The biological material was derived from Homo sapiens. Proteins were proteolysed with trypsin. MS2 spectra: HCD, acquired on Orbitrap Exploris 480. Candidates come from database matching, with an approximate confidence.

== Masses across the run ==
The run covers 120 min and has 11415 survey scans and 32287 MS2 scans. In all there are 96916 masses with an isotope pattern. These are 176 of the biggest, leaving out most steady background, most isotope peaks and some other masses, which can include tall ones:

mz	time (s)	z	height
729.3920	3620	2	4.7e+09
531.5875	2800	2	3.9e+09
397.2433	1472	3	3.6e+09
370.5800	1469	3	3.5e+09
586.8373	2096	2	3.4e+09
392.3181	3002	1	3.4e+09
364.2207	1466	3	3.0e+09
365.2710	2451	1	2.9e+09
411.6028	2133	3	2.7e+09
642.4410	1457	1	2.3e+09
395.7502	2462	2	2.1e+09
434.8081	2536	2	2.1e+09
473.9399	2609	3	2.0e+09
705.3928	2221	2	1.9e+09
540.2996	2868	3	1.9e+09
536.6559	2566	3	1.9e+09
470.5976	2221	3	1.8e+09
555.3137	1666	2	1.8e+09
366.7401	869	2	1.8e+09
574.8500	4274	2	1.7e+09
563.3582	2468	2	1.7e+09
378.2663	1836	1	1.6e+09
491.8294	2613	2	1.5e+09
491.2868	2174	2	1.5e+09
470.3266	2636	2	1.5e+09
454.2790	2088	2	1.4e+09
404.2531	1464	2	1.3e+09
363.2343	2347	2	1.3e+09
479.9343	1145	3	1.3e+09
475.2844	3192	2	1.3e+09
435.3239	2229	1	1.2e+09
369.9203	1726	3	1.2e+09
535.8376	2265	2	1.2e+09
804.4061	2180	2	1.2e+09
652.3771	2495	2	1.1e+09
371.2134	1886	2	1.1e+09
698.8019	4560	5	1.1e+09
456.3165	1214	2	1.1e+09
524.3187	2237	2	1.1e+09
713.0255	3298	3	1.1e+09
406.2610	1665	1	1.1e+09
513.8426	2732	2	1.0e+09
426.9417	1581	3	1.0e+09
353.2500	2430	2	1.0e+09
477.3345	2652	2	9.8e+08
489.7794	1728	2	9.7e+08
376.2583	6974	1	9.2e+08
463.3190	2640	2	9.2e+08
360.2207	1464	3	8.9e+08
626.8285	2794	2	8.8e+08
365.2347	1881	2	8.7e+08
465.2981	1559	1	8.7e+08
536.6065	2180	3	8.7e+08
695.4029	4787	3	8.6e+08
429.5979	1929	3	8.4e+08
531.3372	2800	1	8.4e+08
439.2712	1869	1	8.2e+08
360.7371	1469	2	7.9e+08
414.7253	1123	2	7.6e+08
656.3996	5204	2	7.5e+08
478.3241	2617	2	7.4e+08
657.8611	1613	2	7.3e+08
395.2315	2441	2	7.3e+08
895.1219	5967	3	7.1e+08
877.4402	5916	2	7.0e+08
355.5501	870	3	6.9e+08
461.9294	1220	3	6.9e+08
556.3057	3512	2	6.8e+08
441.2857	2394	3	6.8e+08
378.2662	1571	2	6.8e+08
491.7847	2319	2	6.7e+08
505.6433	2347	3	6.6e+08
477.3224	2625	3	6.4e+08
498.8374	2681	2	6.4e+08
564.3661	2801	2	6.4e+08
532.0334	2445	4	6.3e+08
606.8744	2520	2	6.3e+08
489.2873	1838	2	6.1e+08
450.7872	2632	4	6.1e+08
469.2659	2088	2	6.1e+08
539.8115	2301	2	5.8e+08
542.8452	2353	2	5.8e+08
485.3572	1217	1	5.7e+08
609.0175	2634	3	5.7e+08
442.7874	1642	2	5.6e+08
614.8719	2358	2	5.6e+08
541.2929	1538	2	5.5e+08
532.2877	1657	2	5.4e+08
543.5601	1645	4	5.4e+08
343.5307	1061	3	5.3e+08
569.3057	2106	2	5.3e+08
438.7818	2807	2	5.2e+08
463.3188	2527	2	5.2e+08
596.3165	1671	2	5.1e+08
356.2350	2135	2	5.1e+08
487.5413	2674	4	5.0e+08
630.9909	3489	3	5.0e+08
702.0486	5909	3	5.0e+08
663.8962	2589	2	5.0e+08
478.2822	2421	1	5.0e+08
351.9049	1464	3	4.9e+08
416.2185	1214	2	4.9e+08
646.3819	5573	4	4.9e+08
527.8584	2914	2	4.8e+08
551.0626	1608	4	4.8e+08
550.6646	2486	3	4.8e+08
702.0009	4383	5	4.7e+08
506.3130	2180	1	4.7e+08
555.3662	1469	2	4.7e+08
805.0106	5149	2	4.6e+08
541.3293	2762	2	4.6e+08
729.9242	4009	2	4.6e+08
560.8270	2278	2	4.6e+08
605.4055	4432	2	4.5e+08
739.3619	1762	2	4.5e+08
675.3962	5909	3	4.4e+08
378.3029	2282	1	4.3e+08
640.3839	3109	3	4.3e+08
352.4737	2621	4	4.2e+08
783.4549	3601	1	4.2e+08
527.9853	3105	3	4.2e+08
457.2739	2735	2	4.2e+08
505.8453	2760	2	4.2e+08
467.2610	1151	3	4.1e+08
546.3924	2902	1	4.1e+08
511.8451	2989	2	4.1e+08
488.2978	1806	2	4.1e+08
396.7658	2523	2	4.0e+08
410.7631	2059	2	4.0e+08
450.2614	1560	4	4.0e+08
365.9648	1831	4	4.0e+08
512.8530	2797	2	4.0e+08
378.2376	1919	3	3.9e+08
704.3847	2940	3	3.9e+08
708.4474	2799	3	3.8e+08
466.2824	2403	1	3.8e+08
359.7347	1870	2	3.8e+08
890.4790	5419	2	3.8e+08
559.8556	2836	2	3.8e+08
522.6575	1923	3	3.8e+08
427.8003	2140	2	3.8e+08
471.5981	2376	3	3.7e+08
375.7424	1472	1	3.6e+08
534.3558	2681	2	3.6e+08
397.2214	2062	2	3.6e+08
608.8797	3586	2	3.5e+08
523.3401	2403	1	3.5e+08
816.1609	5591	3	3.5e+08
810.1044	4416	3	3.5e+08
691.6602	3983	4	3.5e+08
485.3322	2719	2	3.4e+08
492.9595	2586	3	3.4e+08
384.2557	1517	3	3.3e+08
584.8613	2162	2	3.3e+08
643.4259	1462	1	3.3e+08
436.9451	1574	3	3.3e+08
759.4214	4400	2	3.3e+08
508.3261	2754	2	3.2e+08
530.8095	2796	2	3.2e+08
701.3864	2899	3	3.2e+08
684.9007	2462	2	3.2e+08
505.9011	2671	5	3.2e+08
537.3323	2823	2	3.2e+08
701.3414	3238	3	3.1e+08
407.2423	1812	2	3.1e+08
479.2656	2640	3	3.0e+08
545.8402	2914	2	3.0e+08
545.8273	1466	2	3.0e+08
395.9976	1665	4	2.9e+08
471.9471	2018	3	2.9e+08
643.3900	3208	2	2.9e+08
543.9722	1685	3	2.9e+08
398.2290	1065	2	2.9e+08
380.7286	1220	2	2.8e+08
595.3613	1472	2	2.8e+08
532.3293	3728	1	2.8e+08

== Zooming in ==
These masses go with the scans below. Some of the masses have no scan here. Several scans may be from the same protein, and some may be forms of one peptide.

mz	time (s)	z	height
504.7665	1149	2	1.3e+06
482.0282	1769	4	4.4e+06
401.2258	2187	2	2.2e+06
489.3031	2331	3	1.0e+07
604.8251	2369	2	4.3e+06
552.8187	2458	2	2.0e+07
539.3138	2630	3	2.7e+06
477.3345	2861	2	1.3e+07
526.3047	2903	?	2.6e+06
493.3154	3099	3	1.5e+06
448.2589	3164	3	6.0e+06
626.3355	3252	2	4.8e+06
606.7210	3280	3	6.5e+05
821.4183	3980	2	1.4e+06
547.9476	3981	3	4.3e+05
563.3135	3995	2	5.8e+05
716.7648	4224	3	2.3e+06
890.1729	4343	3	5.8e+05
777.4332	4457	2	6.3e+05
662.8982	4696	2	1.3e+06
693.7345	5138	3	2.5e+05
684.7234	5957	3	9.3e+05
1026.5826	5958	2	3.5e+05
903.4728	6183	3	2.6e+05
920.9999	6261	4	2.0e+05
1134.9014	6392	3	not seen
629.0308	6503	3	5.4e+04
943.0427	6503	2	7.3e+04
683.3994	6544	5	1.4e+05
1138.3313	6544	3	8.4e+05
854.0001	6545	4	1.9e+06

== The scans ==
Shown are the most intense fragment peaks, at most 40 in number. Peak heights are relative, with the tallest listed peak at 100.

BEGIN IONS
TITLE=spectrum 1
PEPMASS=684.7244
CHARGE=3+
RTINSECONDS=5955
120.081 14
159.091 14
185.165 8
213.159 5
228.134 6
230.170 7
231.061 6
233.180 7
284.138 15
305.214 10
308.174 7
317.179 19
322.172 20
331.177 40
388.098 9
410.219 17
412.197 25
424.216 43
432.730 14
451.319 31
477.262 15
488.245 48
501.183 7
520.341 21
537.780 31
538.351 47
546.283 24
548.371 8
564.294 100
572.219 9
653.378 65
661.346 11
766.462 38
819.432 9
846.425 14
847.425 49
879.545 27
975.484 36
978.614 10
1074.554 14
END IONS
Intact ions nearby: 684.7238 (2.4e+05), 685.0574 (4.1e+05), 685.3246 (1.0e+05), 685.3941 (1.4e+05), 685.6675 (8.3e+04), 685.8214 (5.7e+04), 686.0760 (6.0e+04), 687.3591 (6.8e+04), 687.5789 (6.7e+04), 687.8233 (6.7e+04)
Interpreted peaks: 159.091 immonium W, 185.165 VL-CO internal, 213.159 VL internal, 228.134 QV internal, 284.138 PW internal, 305.214 whole tag, 412.197 PWQ internal, 451.319 y1, 477.262 b2, 520.341 y2-H2O, 538.351 y2, 546.283 b3-H2O, 564.294 b3, 653.378 y3, 661.346 b4, 766.462 y4, 819.432 a5, 847.425 b5, 879.545 y5, 975.484 b6, 978.614 y6, 1074.554 b7
Plausible peptides:
1. (tmtpro)-GDSPWQVVLLDSK(tmtpro) | firm
Protein: Vitamin K-dependent protein C (PROC, P04070)

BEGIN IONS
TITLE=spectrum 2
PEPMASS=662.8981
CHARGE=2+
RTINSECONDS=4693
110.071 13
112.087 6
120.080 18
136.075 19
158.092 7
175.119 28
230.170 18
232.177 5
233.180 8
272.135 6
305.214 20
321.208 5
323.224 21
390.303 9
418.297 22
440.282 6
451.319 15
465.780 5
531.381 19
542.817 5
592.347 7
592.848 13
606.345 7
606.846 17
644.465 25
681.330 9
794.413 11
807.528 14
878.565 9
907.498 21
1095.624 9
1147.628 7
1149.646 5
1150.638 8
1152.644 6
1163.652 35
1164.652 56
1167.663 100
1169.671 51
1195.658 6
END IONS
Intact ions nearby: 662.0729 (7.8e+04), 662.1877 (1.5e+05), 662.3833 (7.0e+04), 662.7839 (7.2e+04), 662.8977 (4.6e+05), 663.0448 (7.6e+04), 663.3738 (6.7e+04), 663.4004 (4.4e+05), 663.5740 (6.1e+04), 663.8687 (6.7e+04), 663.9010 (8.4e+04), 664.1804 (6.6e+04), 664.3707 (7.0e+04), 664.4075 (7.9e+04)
Interpreted peaks: none made
Plausible peptides: unassigned

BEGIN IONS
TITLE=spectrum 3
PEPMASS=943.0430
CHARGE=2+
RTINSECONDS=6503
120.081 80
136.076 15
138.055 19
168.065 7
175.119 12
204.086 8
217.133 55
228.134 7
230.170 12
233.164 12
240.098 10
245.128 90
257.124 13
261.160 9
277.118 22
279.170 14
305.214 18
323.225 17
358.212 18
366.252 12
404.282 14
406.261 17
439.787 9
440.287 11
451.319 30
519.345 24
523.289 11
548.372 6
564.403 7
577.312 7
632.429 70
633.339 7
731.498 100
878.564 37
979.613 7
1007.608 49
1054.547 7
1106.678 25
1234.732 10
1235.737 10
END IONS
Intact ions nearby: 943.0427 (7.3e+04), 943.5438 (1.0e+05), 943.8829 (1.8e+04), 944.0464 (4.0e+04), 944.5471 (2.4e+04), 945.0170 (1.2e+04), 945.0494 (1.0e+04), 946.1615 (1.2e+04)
Interpreted peaks: 120.081 immonium F, 217.133 PF-CO internal, 228.134 VQ internal, 245.128 PF internal, 257.124 QQ internal, 261.160 y2-H2O, 277.118 FE internal, 279.170 y2, 305.214 whole tag, 358.212 PFL internal, 406.261 b1, 519.345 b2, 523.289 y4, 632.429 b3, 731.498 b4, 878.564 b5, 979.613 a6, 1007.608 b6, 1106.678 b7, 1234.732 b8, 1235.737 b8 iso1
Plausible peptides:
1. (tmtpro)-TLLVFEVQQPFLF | firm
Protein: Plasma protease C1 inhibitor (SERPING1, P05155)

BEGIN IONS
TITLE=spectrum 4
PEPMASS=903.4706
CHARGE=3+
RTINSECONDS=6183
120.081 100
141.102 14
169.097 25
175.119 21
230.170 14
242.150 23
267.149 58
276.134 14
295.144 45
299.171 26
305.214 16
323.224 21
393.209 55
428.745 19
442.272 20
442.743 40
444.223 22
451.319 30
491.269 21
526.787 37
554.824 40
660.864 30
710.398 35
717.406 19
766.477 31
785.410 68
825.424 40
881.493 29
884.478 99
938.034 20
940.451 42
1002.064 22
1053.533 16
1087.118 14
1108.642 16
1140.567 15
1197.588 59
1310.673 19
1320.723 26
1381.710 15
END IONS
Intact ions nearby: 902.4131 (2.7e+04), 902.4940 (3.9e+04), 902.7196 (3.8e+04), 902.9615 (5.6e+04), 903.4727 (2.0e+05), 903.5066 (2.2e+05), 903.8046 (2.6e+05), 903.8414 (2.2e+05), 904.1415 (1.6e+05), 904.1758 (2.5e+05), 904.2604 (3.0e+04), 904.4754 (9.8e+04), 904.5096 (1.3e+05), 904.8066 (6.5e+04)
Interpreted peaks: 120.081 immonium F, 141.102 PA-CO internal, 169.097 PA internal, 175.119 y1, 242.150 LQ internal, 267.149 FF-CO internal, 276.134 FQ internal, 295.144 FF internal, 305.214 whole tag, 393.209 b4(2+), 442.272 b1, 442.743 b5(2+), 444.223 PAFQ internal, 491.269 b6(2+), 526.787 b7(2+), 710.398 y5, 785.410 b4, 825.424 y6, 884.478 b5, 940.451 y7, 1053.533 y8, 1140.567 y9, 1197.588 y10, 1310.673 y11, 1381.710 y12
Plausible peptides:
1. (tmtpro)-HVEDVPAFQALGSLN(deam)DLQFFR | firm
Protein: Zinc-alpha-2-glycoprotein (AZGP1, P25311)

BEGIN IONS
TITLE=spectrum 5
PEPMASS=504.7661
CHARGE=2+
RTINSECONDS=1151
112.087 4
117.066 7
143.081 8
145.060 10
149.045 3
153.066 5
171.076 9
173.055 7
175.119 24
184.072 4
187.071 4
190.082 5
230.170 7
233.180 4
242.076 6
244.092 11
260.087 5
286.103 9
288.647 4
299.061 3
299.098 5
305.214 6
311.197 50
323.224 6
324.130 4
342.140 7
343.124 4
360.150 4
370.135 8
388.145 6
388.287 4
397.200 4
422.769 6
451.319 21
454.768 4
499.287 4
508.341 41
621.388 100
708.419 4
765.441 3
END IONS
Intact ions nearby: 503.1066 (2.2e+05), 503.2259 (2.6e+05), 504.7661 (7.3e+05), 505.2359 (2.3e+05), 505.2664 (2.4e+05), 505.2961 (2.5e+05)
Interpreted peaks: none made
Plausible peptides: no peptide assigned

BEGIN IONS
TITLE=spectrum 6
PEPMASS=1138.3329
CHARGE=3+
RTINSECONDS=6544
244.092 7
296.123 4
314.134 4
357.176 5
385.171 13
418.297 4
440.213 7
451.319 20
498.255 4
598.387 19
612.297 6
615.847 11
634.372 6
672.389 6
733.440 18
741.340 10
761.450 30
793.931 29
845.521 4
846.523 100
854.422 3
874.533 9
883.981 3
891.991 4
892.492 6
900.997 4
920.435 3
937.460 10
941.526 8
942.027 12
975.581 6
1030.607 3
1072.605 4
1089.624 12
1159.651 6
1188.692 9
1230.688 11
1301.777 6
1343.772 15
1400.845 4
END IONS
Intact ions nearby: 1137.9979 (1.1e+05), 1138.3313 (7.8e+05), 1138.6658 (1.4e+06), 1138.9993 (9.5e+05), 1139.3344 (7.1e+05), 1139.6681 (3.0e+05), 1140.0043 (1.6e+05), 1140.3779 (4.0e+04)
Interpreted peaks: 244.092 NE internal, 296.123 PSE-H2O internal, 314.134 PSE internal, 357.176 INE internal, 385.171 PSEA internal, 418.297 b1, 451.319 y1, 498.255 PSEAI internal, 598.387 y2, 612.297 PSEAIN internal, 634.372 b3, 733.440 b4, 761.450 y3, 846.523 b5, 874.533 y4, 975.581 y5, 1030.607 b7, 1072.605 y6-NH3, 1089.624 y6, 1159.651 b8, 1188.692 y7, 1230.688 b9, 1301.777 y8, 1343.772 b10, 1400.845 y9
Plausible peptides:
1. (tmtpro)-ITDVIPSEAINELTVLVLVNTIYFK(tmtpro) | firm
Protein: Antithrombin-III (SERPINC1, P01008)

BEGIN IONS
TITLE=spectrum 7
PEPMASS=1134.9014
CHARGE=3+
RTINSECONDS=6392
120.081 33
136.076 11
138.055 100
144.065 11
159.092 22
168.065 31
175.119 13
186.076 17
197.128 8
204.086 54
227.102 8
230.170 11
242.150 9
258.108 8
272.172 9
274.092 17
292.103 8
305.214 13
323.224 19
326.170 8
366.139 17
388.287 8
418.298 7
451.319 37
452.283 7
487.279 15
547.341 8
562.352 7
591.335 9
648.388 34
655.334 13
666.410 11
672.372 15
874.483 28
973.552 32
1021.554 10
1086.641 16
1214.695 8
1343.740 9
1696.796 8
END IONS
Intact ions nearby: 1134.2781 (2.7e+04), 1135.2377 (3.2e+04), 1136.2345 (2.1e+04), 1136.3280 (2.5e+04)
Interpreted peaks: 159.092 immonium W, 175.119 y1, 272.172 y2, 305.214 whole tag, 326.170 PEV internal, 547.341 b2, 591.335 y5-CH4SO, 648.388 b3, 655.334 y5, 874.483 b5, 973.552 b6, 1086.641 b7, 1214.695 b8, 1343.740 b9, 1696.796 y14-CH4SO
Plausible peptides:
1. (tmtpro)-ELTPEVLQEWLDELEEM(ox)MLVVHM(ox)PR | tentative
2. (tmtpro)-ELTPEVLQEWLDELEEMM(ox)LVVHM(ox)PR | tentative
The fragments leave the site open.
Protein: Antithrombin-III (SERPINC1, P01008)

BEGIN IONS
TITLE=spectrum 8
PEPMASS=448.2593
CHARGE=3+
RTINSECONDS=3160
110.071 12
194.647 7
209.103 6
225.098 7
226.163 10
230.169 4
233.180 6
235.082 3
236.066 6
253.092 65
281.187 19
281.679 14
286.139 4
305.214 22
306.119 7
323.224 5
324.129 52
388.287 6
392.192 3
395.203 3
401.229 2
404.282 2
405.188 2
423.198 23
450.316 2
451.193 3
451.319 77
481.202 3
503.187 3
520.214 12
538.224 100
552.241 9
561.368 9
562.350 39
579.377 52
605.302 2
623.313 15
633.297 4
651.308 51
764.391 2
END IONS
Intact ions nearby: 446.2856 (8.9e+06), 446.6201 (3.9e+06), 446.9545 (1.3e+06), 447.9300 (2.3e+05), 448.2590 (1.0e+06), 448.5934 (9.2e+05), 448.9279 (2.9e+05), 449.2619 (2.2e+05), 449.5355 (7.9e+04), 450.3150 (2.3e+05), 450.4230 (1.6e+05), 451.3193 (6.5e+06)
Interpreted peaks: none made
Plausible peptides: not identified

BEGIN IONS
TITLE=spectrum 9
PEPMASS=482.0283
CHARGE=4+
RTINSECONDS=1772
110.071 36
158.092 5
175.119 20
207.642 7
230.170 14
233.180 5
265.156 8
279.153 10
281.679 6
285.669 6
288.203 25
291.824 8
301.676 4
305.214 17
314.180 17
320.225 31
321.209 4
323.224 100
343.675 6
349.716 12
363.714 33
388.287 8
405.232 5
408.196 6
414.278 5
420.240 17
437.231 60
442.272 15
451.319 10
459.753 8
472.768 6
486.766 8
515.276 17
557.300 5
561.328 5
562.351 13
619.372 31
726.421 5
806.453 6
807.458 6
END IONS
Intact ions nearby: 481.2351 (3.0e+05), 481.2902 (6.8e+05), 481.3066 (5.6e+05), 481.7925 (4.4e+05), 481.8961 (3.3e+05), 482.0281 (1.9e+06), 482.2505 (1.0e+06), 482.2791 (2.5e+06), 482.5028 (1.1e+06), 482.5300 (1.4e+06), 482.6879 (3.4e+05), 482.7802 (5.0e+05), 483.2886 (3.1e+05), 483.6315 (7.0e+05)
Interpreted peaks: none made
Plausible peptides: unidentified

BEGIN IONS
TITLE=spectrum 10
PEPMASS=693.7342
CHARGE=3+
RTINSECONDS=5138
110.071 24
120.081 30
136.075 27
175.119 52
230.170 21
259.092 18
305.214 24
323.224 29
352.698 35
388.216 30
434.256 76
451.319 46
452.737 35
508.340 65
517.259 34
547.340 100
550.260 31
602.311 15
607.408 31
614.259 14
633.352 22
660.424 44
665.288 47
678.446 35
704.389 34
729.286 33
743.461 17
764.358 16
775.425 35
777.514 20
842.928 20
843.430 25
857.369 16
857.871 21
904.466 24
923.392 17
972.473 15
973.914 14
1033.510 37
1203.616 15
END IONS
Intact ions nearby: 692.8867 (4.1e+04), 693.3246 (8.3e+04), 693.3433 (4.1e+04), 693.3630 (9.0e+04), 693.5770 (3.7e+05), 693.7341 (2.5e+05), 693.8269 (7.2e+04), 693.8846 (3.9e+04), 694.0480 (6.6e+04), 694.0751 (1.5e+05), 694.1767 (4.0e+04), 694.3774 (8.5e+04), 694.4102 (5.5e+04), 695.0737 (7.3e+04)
Interpreted peaks: 305.214 whole tag, 434.256 b1, 451.319 y1, 508.340 y2, 607.408 y3, 633.352 b3, 678.446 y4, 704.389 b4, 775.425 b5, 777.514 y5, 904.466 b6, 1033.510 b7, 1203.616 b9
Plausible peptides:
1. (tmtpro)-EAQAAEELGVVAVGK(tmtpro) | firm
Protein: Apolipoprotein B receptor (APOBR, Q0VD83)

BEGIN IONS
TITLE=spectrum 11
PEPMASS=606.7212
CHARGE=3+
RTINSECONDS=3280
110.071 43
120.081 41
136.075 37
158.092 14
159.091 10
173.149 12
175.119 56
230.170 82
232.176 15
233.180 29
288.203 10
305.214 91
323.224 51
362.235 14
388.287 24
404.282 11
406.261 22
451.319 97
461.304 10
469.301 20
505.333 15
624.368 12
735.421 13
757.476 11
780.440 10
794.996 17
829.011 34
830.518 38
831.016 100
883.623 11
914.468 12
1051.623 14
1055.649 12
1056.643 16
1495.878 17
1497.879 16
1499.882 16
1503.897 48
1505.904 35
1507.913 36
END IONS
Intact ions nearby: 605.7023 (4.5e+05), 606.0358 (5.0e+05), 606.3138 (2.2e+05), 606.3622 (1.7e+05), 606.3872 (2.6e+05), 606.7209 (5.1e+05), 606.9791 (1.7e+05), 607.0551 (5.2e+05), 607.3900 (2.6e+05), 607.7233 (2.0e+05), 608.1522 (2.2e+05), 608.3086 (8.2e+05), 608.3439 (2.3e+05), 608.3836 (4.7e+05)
Interpreted peaks: 305.214 whole tag, 406.261 b1, 451.319 y1, 505.333 b2, 735.421 b4, 883.623 y2
Plausible peptides:
1. (tmtpro)-TVTQ(deam)SLK(tmtpro)K(tmtpro) | fair
Protein: Tumor necrosis factor receptor superfamily member 11B (TNFRSF11B, O00300), if the peptide is right

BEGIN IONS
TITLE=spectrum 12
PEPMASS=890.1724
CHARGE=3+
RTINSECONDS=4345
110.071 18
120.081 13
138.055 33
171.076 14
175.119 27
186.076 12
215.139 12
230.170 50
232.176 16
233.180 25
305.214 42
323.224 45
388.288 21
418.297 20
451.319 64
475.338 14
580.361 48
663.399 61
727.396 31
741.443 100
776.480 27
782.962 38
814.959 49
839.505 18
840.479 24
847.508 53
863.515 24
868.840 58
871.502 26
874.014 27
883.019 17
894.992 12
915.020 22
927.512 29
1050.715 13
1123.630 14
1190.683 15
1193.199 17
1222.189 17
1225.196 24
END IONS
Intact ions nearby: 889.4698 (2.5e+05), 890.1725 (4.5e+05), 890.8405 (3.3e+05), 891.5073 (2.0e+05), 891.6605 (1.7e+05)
Interpreted peaks: 305.214 whole tag, 418.297 b1, 451.319 y1, 475.338 b3(2+), 580.361 y2, 663.399 y3-CH4SO, 727.396 y3, 741.443 b8(2+), 776.480 y4-CH4SO, 814.959 b9(2+), 840.479 y4, 863.515 y5-CH4SO, 868.840 precursor-CH4SO(3+), 871.502 b10(2+), 915.020 b11(2+), 927.512 y5, 1050.715 b4, 1123.630 y7-CH4SO
Plausible peptides:
1. (tmtpro)-IK(tmtpro)VTTSQDM(ox)LSIM(ox)EK(tmtpro) | firm
Protein: Plasma protease C1 inhibitor (SERPING1, P05155)

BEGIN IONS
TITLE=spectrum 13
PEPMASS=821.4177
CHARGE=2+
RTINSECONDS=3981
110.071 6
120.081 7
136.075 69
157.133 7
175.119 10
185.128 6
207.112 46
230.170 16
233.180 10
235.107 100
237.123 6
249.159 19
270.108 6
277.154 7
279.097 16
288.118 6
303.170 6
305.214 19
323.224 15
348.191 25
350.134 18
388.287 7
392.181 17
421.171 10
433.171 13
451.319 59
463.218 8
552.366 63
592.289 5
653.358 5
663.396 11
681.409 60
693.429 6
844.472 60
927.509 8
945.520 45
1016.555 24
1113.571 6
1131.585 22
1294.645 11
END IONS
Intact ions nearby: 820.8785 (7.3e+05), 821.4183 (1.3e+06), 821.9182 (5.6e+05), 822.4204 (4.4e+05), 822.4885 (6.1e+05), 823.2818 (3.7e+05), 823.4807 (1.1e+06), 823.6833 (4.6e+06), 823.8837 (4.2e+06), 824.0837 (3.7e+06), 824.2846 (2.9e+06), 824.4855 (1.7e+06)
Interpreted peaks: 136.075 immonium Y, 157.133 AL-CO internal, 185.128 AL internal, 207.112 a2, 235.107 b2, 249.159 LY-CO internal, 270.108 DAT-H2O internal, 277.154 LY internal, 279.097 YD internal, 288.118 DAT internal, 305.214 whole tag, 348.191 b3, 350.134 YDA internal, 392.181 LYD internal, 451.319 y1, 463.218 ALYD internal, 552.366 y2, 663.396 y3-H2O, 681.409 y3, 844.472 y4, 927.509 y5-H2O, 945.520 y5, 1016.555 y6, 1113.571 y7-H2O, 1131.585 y7, 1294.645 y8
Plausible peptides:
1. YALYDATYETK(tmtpro) | firm
Protein: Cofilin-1 (CFL1, P23528) (or a close relative)

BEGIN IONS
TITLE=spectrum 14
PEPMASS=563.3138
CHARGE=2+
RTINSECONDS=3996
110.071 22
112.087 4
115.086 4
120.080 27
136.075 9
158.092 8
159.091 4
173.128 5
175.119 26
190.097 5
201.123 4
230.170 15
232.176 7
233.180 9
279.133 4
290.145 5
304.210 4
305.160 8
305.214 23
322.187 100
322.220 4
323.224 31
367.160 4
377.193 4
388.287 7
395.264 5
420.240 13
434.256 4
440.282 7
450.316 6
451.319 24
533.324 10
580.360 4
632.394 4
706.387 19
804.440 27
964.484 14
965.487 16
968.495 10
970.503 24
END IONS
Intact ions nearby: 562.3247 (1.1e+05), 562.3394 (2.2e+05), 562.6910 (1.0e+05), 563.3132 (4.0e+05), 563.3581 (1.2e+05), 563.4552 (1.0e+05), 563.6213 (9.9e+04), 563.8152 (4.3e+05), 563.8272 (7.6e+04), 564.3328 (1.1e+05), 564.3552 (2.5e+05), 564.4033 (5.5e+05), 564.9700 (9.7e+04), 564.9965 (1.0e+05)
Interpreted peaks: 112.087 immonium R-NH3, 120.080 immonium F, 158.092 y1-NH3, 175.119 y1, 305.160 y2-NH3, 305.214 whole tag, 322.187 y2, 420.240 b1, 533.324 b2, 632.394 b3, 706.387 y6, 804.440 b5
Plausible peptides:
1. (tmtpro)-DIVGDFR | tentative
Protein: Mitochondrial enolase superfamily member 1 (ENOSF1, Q7L5Y1), if the peptide is right

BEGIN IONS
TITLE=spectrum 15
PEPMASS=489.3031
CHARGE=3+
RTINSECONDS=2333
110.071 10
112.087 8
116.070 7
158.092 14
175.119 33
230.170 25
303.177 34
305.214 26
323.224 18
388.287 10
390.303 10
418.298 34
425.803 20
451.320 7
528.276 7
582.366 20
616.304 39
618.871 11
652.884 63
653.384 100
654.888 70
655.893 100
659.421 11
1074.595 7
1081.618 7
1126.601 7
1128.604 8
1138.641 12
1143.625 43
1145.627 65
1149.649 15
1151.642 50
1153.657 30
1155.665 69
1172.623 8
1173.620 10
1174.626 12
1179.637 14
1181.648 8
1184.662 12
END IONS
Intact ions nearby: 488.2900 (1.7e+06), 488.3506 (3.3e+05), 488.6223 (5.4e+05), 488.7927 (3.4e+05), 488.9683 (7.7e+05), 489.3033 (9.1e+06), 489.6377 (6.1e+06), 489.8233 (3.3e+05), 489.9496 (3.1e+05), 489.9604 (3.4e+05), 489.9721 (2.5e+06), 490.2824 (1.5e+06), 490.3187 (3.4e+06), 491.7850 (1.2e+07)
Interpreted peaks: 112.087 immonium R-NH3, 158.092 y1-NH3, 175.119 y1, 303.177 y3, 305.214 whole tag, 390.303 a1, 418.298 b1, 425.803 b2(2+), 582.366 b5(2+), 616.304 y6
Plausible peptides:
1. (tmtpro)-LK(tmtpro)PSEAGR | good
Protein: Macrophage colony-stimulating factor 1 receptor (CSF1R, P07333)

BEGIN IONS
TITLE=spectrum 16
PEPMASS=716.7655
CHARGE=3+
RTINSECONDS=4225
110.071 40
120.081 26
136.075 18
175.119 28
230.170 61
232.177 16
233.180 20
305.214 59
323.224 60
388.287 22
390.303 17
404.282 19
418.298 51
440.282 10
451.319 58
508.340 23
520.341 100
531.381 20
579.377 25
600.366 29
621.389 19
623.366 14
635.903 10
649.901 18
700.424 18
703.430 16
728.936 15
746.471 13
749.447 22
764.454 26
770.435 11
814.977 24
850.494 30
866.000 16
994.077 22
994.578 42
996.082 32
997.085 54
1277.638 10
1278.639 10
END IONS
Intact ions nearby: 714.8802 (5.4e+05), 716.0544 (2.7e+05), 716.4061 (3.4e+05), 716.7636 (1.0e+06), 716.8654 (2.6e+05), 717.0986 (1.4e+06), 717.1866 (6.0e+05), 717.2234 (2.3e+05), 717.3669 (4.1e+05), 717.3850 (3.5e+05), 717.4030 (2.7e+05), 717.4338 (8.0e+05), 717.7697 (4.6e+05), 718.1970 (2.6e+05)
Interpreted peaks: 305.214 whole tag, 390.303 a1, 418.298 b1, 451.319 y1, 508.340 y2, 531.381 b2, 728.936 b8(2+), 866.000 y11(2+)
Plausible peptides:
1. (tmtpro)-LLK(tmtpro)ITGC(triox)ASPGK(tmtpro) | speculative
Protein: T-complex protein 1 subunit delta (CCT4, P50991), if the peptide is right

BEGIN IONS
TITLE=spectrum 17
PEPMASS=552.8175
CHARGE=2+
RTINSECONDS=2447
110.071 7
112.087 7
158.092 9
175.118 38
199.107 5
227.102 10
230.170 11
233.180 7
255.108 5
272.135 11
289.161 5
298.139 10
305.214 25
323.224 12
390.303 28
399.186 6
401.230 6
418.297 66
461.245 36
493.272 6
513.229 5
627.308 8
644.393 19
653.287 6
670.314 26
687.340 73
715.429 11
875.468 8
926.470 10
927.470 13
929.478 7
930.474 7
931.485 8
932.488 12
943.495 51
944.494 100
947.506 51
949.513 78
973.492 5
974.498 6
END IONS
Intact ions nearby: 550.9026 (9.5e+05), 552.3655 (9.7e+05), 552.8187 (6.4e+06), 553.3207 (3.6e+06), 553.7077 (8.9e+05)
Interpreted peaks: 112.087 immonium R-NH3, 158.092 y1-NH3, 175.118 y1, 272.135 y2-NH3, 289.161 y2, 298.139 PEA internal, 305.214 whole tag, 390.303 a1, 399.186 PEAT internal, 418.297 b1, 461.245 y4, 513.229 PEATN internal, 644.393 b3, 670.314 y6-NH3, 687.340 y6, 715.429 b4
Plausible peptides:
1. (tmtpro)-IPEATNR | firm
Protein: Antithrombin-III (SERPINC1, P01008)

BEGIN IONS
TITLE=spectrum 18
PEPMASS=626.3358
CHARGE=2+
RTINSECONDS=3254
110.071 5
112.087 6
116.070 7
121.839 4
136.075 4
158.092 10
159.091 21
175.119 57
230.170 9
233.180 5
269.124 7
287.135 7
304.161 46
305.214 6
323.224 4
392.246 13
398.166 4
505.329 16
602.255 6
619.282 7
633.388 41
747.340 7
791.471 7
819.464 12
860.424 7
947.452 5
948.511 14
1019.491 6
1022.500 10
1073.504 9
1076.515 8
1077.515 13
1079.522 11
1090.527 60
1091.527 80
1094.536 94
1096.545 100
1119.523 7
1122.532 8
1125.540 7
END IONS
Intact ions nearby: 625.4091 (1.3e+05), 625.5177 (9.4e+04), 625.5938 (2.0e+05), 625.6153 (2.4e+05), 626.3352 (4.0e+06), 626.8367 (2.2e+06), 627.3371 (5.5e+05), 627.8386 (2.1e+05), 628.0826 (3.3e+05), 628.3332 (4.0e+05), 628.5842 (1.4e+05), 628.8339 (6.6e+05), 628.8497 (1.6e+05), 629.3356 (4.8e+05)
Interpreted peaks: 112.087 immonium R-NH3, 158.092 y1-NH3, 159.091 immonium W, 175.119 y1, 287.135 y2-NH3, 304.161 y2, 305.214 whole tag, 392.246 b1, 505.329 b2, 602.255 y4-NH3, 619.282 y4, 633.388 b3, 747.340 y5, 791.471 a4, 819.464 b4, 860.424 y6, 948.511 b5
Plausible peptides:
1. (tmtpro)-SIQWEER | firm
Protein: Secreted frizzled-related protein 4 (SFRP4, Q6FHJ7)

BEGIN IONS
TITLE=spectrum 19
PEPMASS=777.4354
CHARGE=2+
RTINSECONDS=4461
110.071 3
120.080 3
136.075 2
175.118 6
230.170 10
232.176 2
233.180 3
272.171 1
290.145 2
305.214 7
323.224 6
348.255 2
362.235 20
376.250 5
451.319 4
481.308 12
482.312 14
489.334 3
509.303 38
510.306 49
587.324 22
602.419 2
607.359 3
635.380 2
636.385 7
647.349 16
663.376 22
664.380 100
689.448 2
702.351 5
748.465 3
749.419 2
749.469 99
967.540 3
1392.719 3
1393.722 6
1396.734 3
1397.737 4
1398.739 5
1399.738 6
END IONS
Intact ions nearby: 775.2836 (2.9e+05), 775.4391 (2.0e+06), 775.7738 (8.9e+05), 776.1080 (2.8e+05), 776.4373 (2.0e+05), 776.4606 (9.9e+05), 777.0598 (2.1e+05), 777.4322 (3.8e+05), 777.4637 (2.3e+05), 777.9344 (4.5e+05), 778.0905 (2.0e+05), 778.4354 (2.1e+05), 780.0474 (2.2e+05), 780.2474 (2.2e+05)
Interpreted peaks: 136.075 immonium Y, 175.118 y1, 305.214 whole tag, 348.255 a1, 376.250 b1, 489.334 b2, 587.324 y5, 602.419 b3, 689.448 b4, 702.351 y6, 967.540 b6
Plausible peptides:
1. (tmtpro)-ALLSYDGLNQR | good
Protein: Mammalian ependymin-related protein 1 (EPDR1, Q9UM22)

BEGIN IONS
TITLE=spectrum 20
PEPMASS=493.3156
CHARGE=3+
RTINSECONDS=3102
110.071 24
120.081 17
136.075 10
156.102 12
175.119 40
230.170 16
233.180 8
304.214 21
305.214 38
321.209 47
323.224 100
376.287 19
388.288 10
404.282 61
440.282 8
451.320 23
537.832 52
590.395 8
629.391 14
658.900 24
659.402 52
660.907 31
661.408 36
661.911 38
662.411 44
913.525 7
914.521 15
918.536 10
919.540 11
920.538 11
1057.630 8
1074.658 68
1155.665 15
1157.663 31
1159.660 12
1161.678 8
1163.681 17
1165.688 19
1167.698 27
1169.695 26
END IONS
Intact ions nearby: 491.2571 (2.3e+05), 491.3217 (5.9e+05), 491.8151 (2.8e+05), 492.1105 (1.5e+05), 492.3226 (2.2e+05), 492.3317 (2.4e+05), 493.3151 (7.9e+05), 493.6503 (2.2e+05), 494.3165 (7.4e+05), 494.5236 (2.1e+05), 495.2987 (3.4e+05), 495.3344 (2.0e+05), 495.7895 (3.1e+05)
Interpreted peaks: 175.119 y1, 304.214 y2(2+), 305.214 whole tag, 376.287 a1, 404.282 b1, 537.832 y7(2+), 590.395 y2-NH3, 629.391 b4, 1057.630 y7-NH3, 1074.658 y7
Plausible peptides:
1. (tmtpro)-VPAGLEK(tmtpro)R | firm
Protein: D-dopachrome decarboxylase (DDT, P30046) (or a close relative)

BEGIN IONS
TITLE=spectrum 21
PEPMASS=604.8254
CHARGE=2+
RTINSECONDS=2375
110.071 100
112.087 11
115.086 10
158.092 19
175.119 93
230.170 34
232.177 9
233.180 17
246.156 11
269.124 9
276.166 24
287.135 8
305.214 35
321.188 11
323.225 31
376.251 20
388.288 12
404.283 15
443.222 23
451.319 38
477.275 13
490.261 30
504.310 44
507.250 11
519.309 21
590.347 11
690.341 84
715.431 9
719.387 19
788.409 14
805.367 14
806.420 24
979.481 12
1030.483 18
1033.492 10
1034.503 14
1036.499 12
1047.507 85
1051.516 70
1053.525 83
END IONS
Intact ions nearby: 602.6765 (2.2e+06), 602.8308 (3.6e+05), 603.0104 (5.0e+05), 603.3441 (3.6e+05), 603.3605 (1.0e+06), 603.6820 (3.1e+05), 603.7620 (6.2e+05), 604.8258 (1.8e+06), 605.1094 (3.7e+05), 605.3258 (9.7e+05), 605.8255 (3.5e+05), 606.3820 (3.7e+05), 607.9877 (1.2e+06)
Interpreted peaks: 112.087 immonium R-NH3, 158.092 y1-NH3, 175.119 y1, 287.135 y2-NH3, 305.214 whole tag, 404.283 b1, 490.261 y4, 519.309 b2, 590.347 b3, 690.341 y6, 719.387 b4, 788.409 b5-H2O, 805.367 y7, 806.420 b5
Plausible peptides:
1. (tmtpro)-VN(deam)AESVER | firm
Protein: Tumor necrosis factor receptor superfamily member 11B (TNFRSF11B, O00300)

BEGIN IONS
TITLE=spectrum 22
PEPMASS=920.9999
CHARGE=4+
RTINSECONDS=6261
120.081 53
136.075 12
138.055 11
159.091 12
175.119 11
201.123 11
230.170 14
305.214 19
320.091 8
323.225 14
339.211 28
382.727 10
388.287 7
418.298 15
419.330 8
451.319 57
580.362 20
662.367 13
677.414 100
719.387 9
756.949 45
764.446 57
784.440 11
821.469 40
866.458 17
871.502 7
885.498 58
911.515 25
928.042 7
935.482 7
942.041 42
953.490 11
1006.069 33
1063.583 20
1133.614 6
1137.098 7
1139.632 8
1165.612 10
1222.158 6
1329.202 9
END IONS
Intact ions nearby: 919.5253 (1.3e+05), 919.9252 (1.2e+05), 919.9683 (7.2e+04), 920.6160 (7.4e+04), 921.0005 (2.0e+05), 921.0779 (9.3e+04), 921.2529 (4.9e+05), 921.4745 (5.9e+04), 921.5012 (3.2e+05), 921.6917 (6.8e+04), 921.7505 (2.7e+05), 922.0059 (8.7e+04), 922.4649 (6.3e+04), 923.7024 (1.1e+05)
Interpreted peaks: 120.081 immonium F, 201.123 SL internal, 305.214 whole tag, 320.091 DM(ox)G internal, 339.211 y3(2+), 382.727 y4(2+), 418.298 b1, 451.319 y1, 580.362 y2, 662.367 b3, 677.414 y3, 719.387 b4, 764.446 y4, 821.469 b9(2+), 866.458 b5, 885.498 b10(2+), 911.515 y5, 935.482 b6-H2O, 942.041 b11(2+), 953.490 b6, 1006.069 b12(2+), 1063.583 b13(2+), 1137.098 b14(2+), 1139.632 y7, 1165.612 b15(2+), 1222.158 b16(2+), 1329.202 b18(2+)
Plausible peptides:
1. (tmtpro)-IEDGFSLK(tmtpro)E(me)QLQDM(ox)GLVDLFSPEK(tmtpro) | fair
Protein: Antithrombin-III (SERPINC1, P01008), if the peptide is right

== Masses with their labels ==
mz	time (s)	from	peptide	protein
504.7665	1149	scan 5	not assigned	-
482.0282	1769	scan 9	not assigned	-
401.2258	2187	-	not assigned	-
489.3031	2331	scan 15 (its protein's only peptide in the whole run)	(tmtpro)-LK(tmtpro)PSEAGR	CSF1R (rests on one peptide)
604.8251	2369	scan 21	(tmtpro)-VN(deam)AESVER	TNFRSF11B
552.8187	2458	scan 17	(tmtpro)-IPEATNR	SERPINC1
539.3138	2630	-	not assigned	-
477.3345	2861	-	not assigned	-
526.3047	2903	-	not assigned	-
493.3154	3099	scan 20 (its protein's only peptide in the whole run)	(tmtpro)-VPAGLEK(tmtpro)R	DDT (or a close relative) (rests on one peptide)
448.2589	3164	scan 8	not assigned	-
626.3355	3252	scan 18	(tmtpro)-SIQWEER	SFRP4
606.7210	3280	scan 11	(tmtpro)-TVTQ(deam)SLK(tmtpro)K(tmtpro) (uncertain)	TNFRSF11B, if the peptide is right
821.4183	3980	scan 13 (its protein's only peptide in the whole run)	YALYDATYETK(tmtpro)	CFL1 (or a close relative) (rests on one peptide)
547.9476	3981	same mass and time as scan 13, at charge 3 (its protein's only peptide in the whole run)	YALYDATYETK(tmtpro)	CFL1 (or a close relative) (rests on one peptide)
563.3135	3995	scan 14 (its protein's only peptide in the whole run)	(tmtpro)-DIVGDFR (uncertain)	ENOSF1, if the peptide is right (rests on one peptide)
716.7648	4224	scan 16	(tmtpro)-LLK(tmtpro)ITGC(triox)ASPGK(tmtpro) (only a guess)	CCT4, if the peptide is right
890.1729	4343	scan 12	(tmtpro)-IK(tmtpro)VTTSQDM(ox)LSIM(ox)EK(tmtpro)	SERPING1
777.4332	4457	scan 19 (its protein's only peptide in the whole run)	(tmtpro)-ALLSYDGLNQR	EPDR1 (rests on one peptide)
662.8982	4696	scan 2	not assigned	-
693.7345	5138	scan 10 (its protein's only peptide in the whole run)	(tmtpro)-EAQAAEELGVVAVGK(tmtpro)	APOBR (rests on one peptide)
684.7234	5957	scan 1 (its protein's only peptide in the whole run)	(tmtpro)-GDSPWQVVLLDSK(tmtpro)	PROC (rests on one peptide)
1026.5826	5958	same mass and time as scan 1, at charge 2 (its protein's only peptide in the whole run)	(tmtpro)-GDSPWQVVLLDSK(tmtpro)	PROC (rests on one peptide)
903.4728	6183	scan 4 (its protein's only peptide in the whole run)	(tmtpro)-HVEDVPAFQALGSLN(deam)DLQFFR	AZGP1 (rests on one peptide)
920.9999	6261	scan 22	(tmtpro)-IEDGFSLK(tmtpro)E(me)QLQDM(ox)GLVDLFSPEK(tmtpro) (uncertain)	SERPINC1, if the peptide is right
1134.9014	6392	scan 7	(tmtpro)-ELTPEVLQEWLDELEEM(ox)MLVVHM(ox)PR (site uncertain)	SERPINC1
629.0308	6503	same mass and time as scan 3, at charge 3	(tmtpro)-TLLVFEVQQPFLF	SERPING1
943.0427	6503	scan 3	(tmtpro)-TLLVFEVQQPFLF	SERPING1
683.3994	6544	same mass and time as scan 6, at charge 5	(tmtpro)-ITDVIPSEAINELTVLVLVNTIYFK(tmtpro)	SERPINC1
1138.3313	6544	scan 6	(tmtpro)-ITDVIPSEAINELTVLVLVNTIYFK(tmtpro)	SERPINC1
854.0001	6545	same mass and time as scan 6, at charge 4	(tmtpro)-ITDVIPSEAINELTVLVLVNTIYFK(tmtpro)	SERPINC1

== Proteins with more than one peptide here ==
- Scans 3 and 12: 2 peptides of Plasma protease C1 inhibitor (SERPING1, P05155). These scans cover residues 401-415 and 467-479 of its 500 residues.
- Scans 6, 7 and 17: 3 peptides of Antithrombin-III (SERPINC1, P01008). These scans cover residues 72-78, 230-254 and 330-354 of its 464 residues. Scan 22 may belong here too.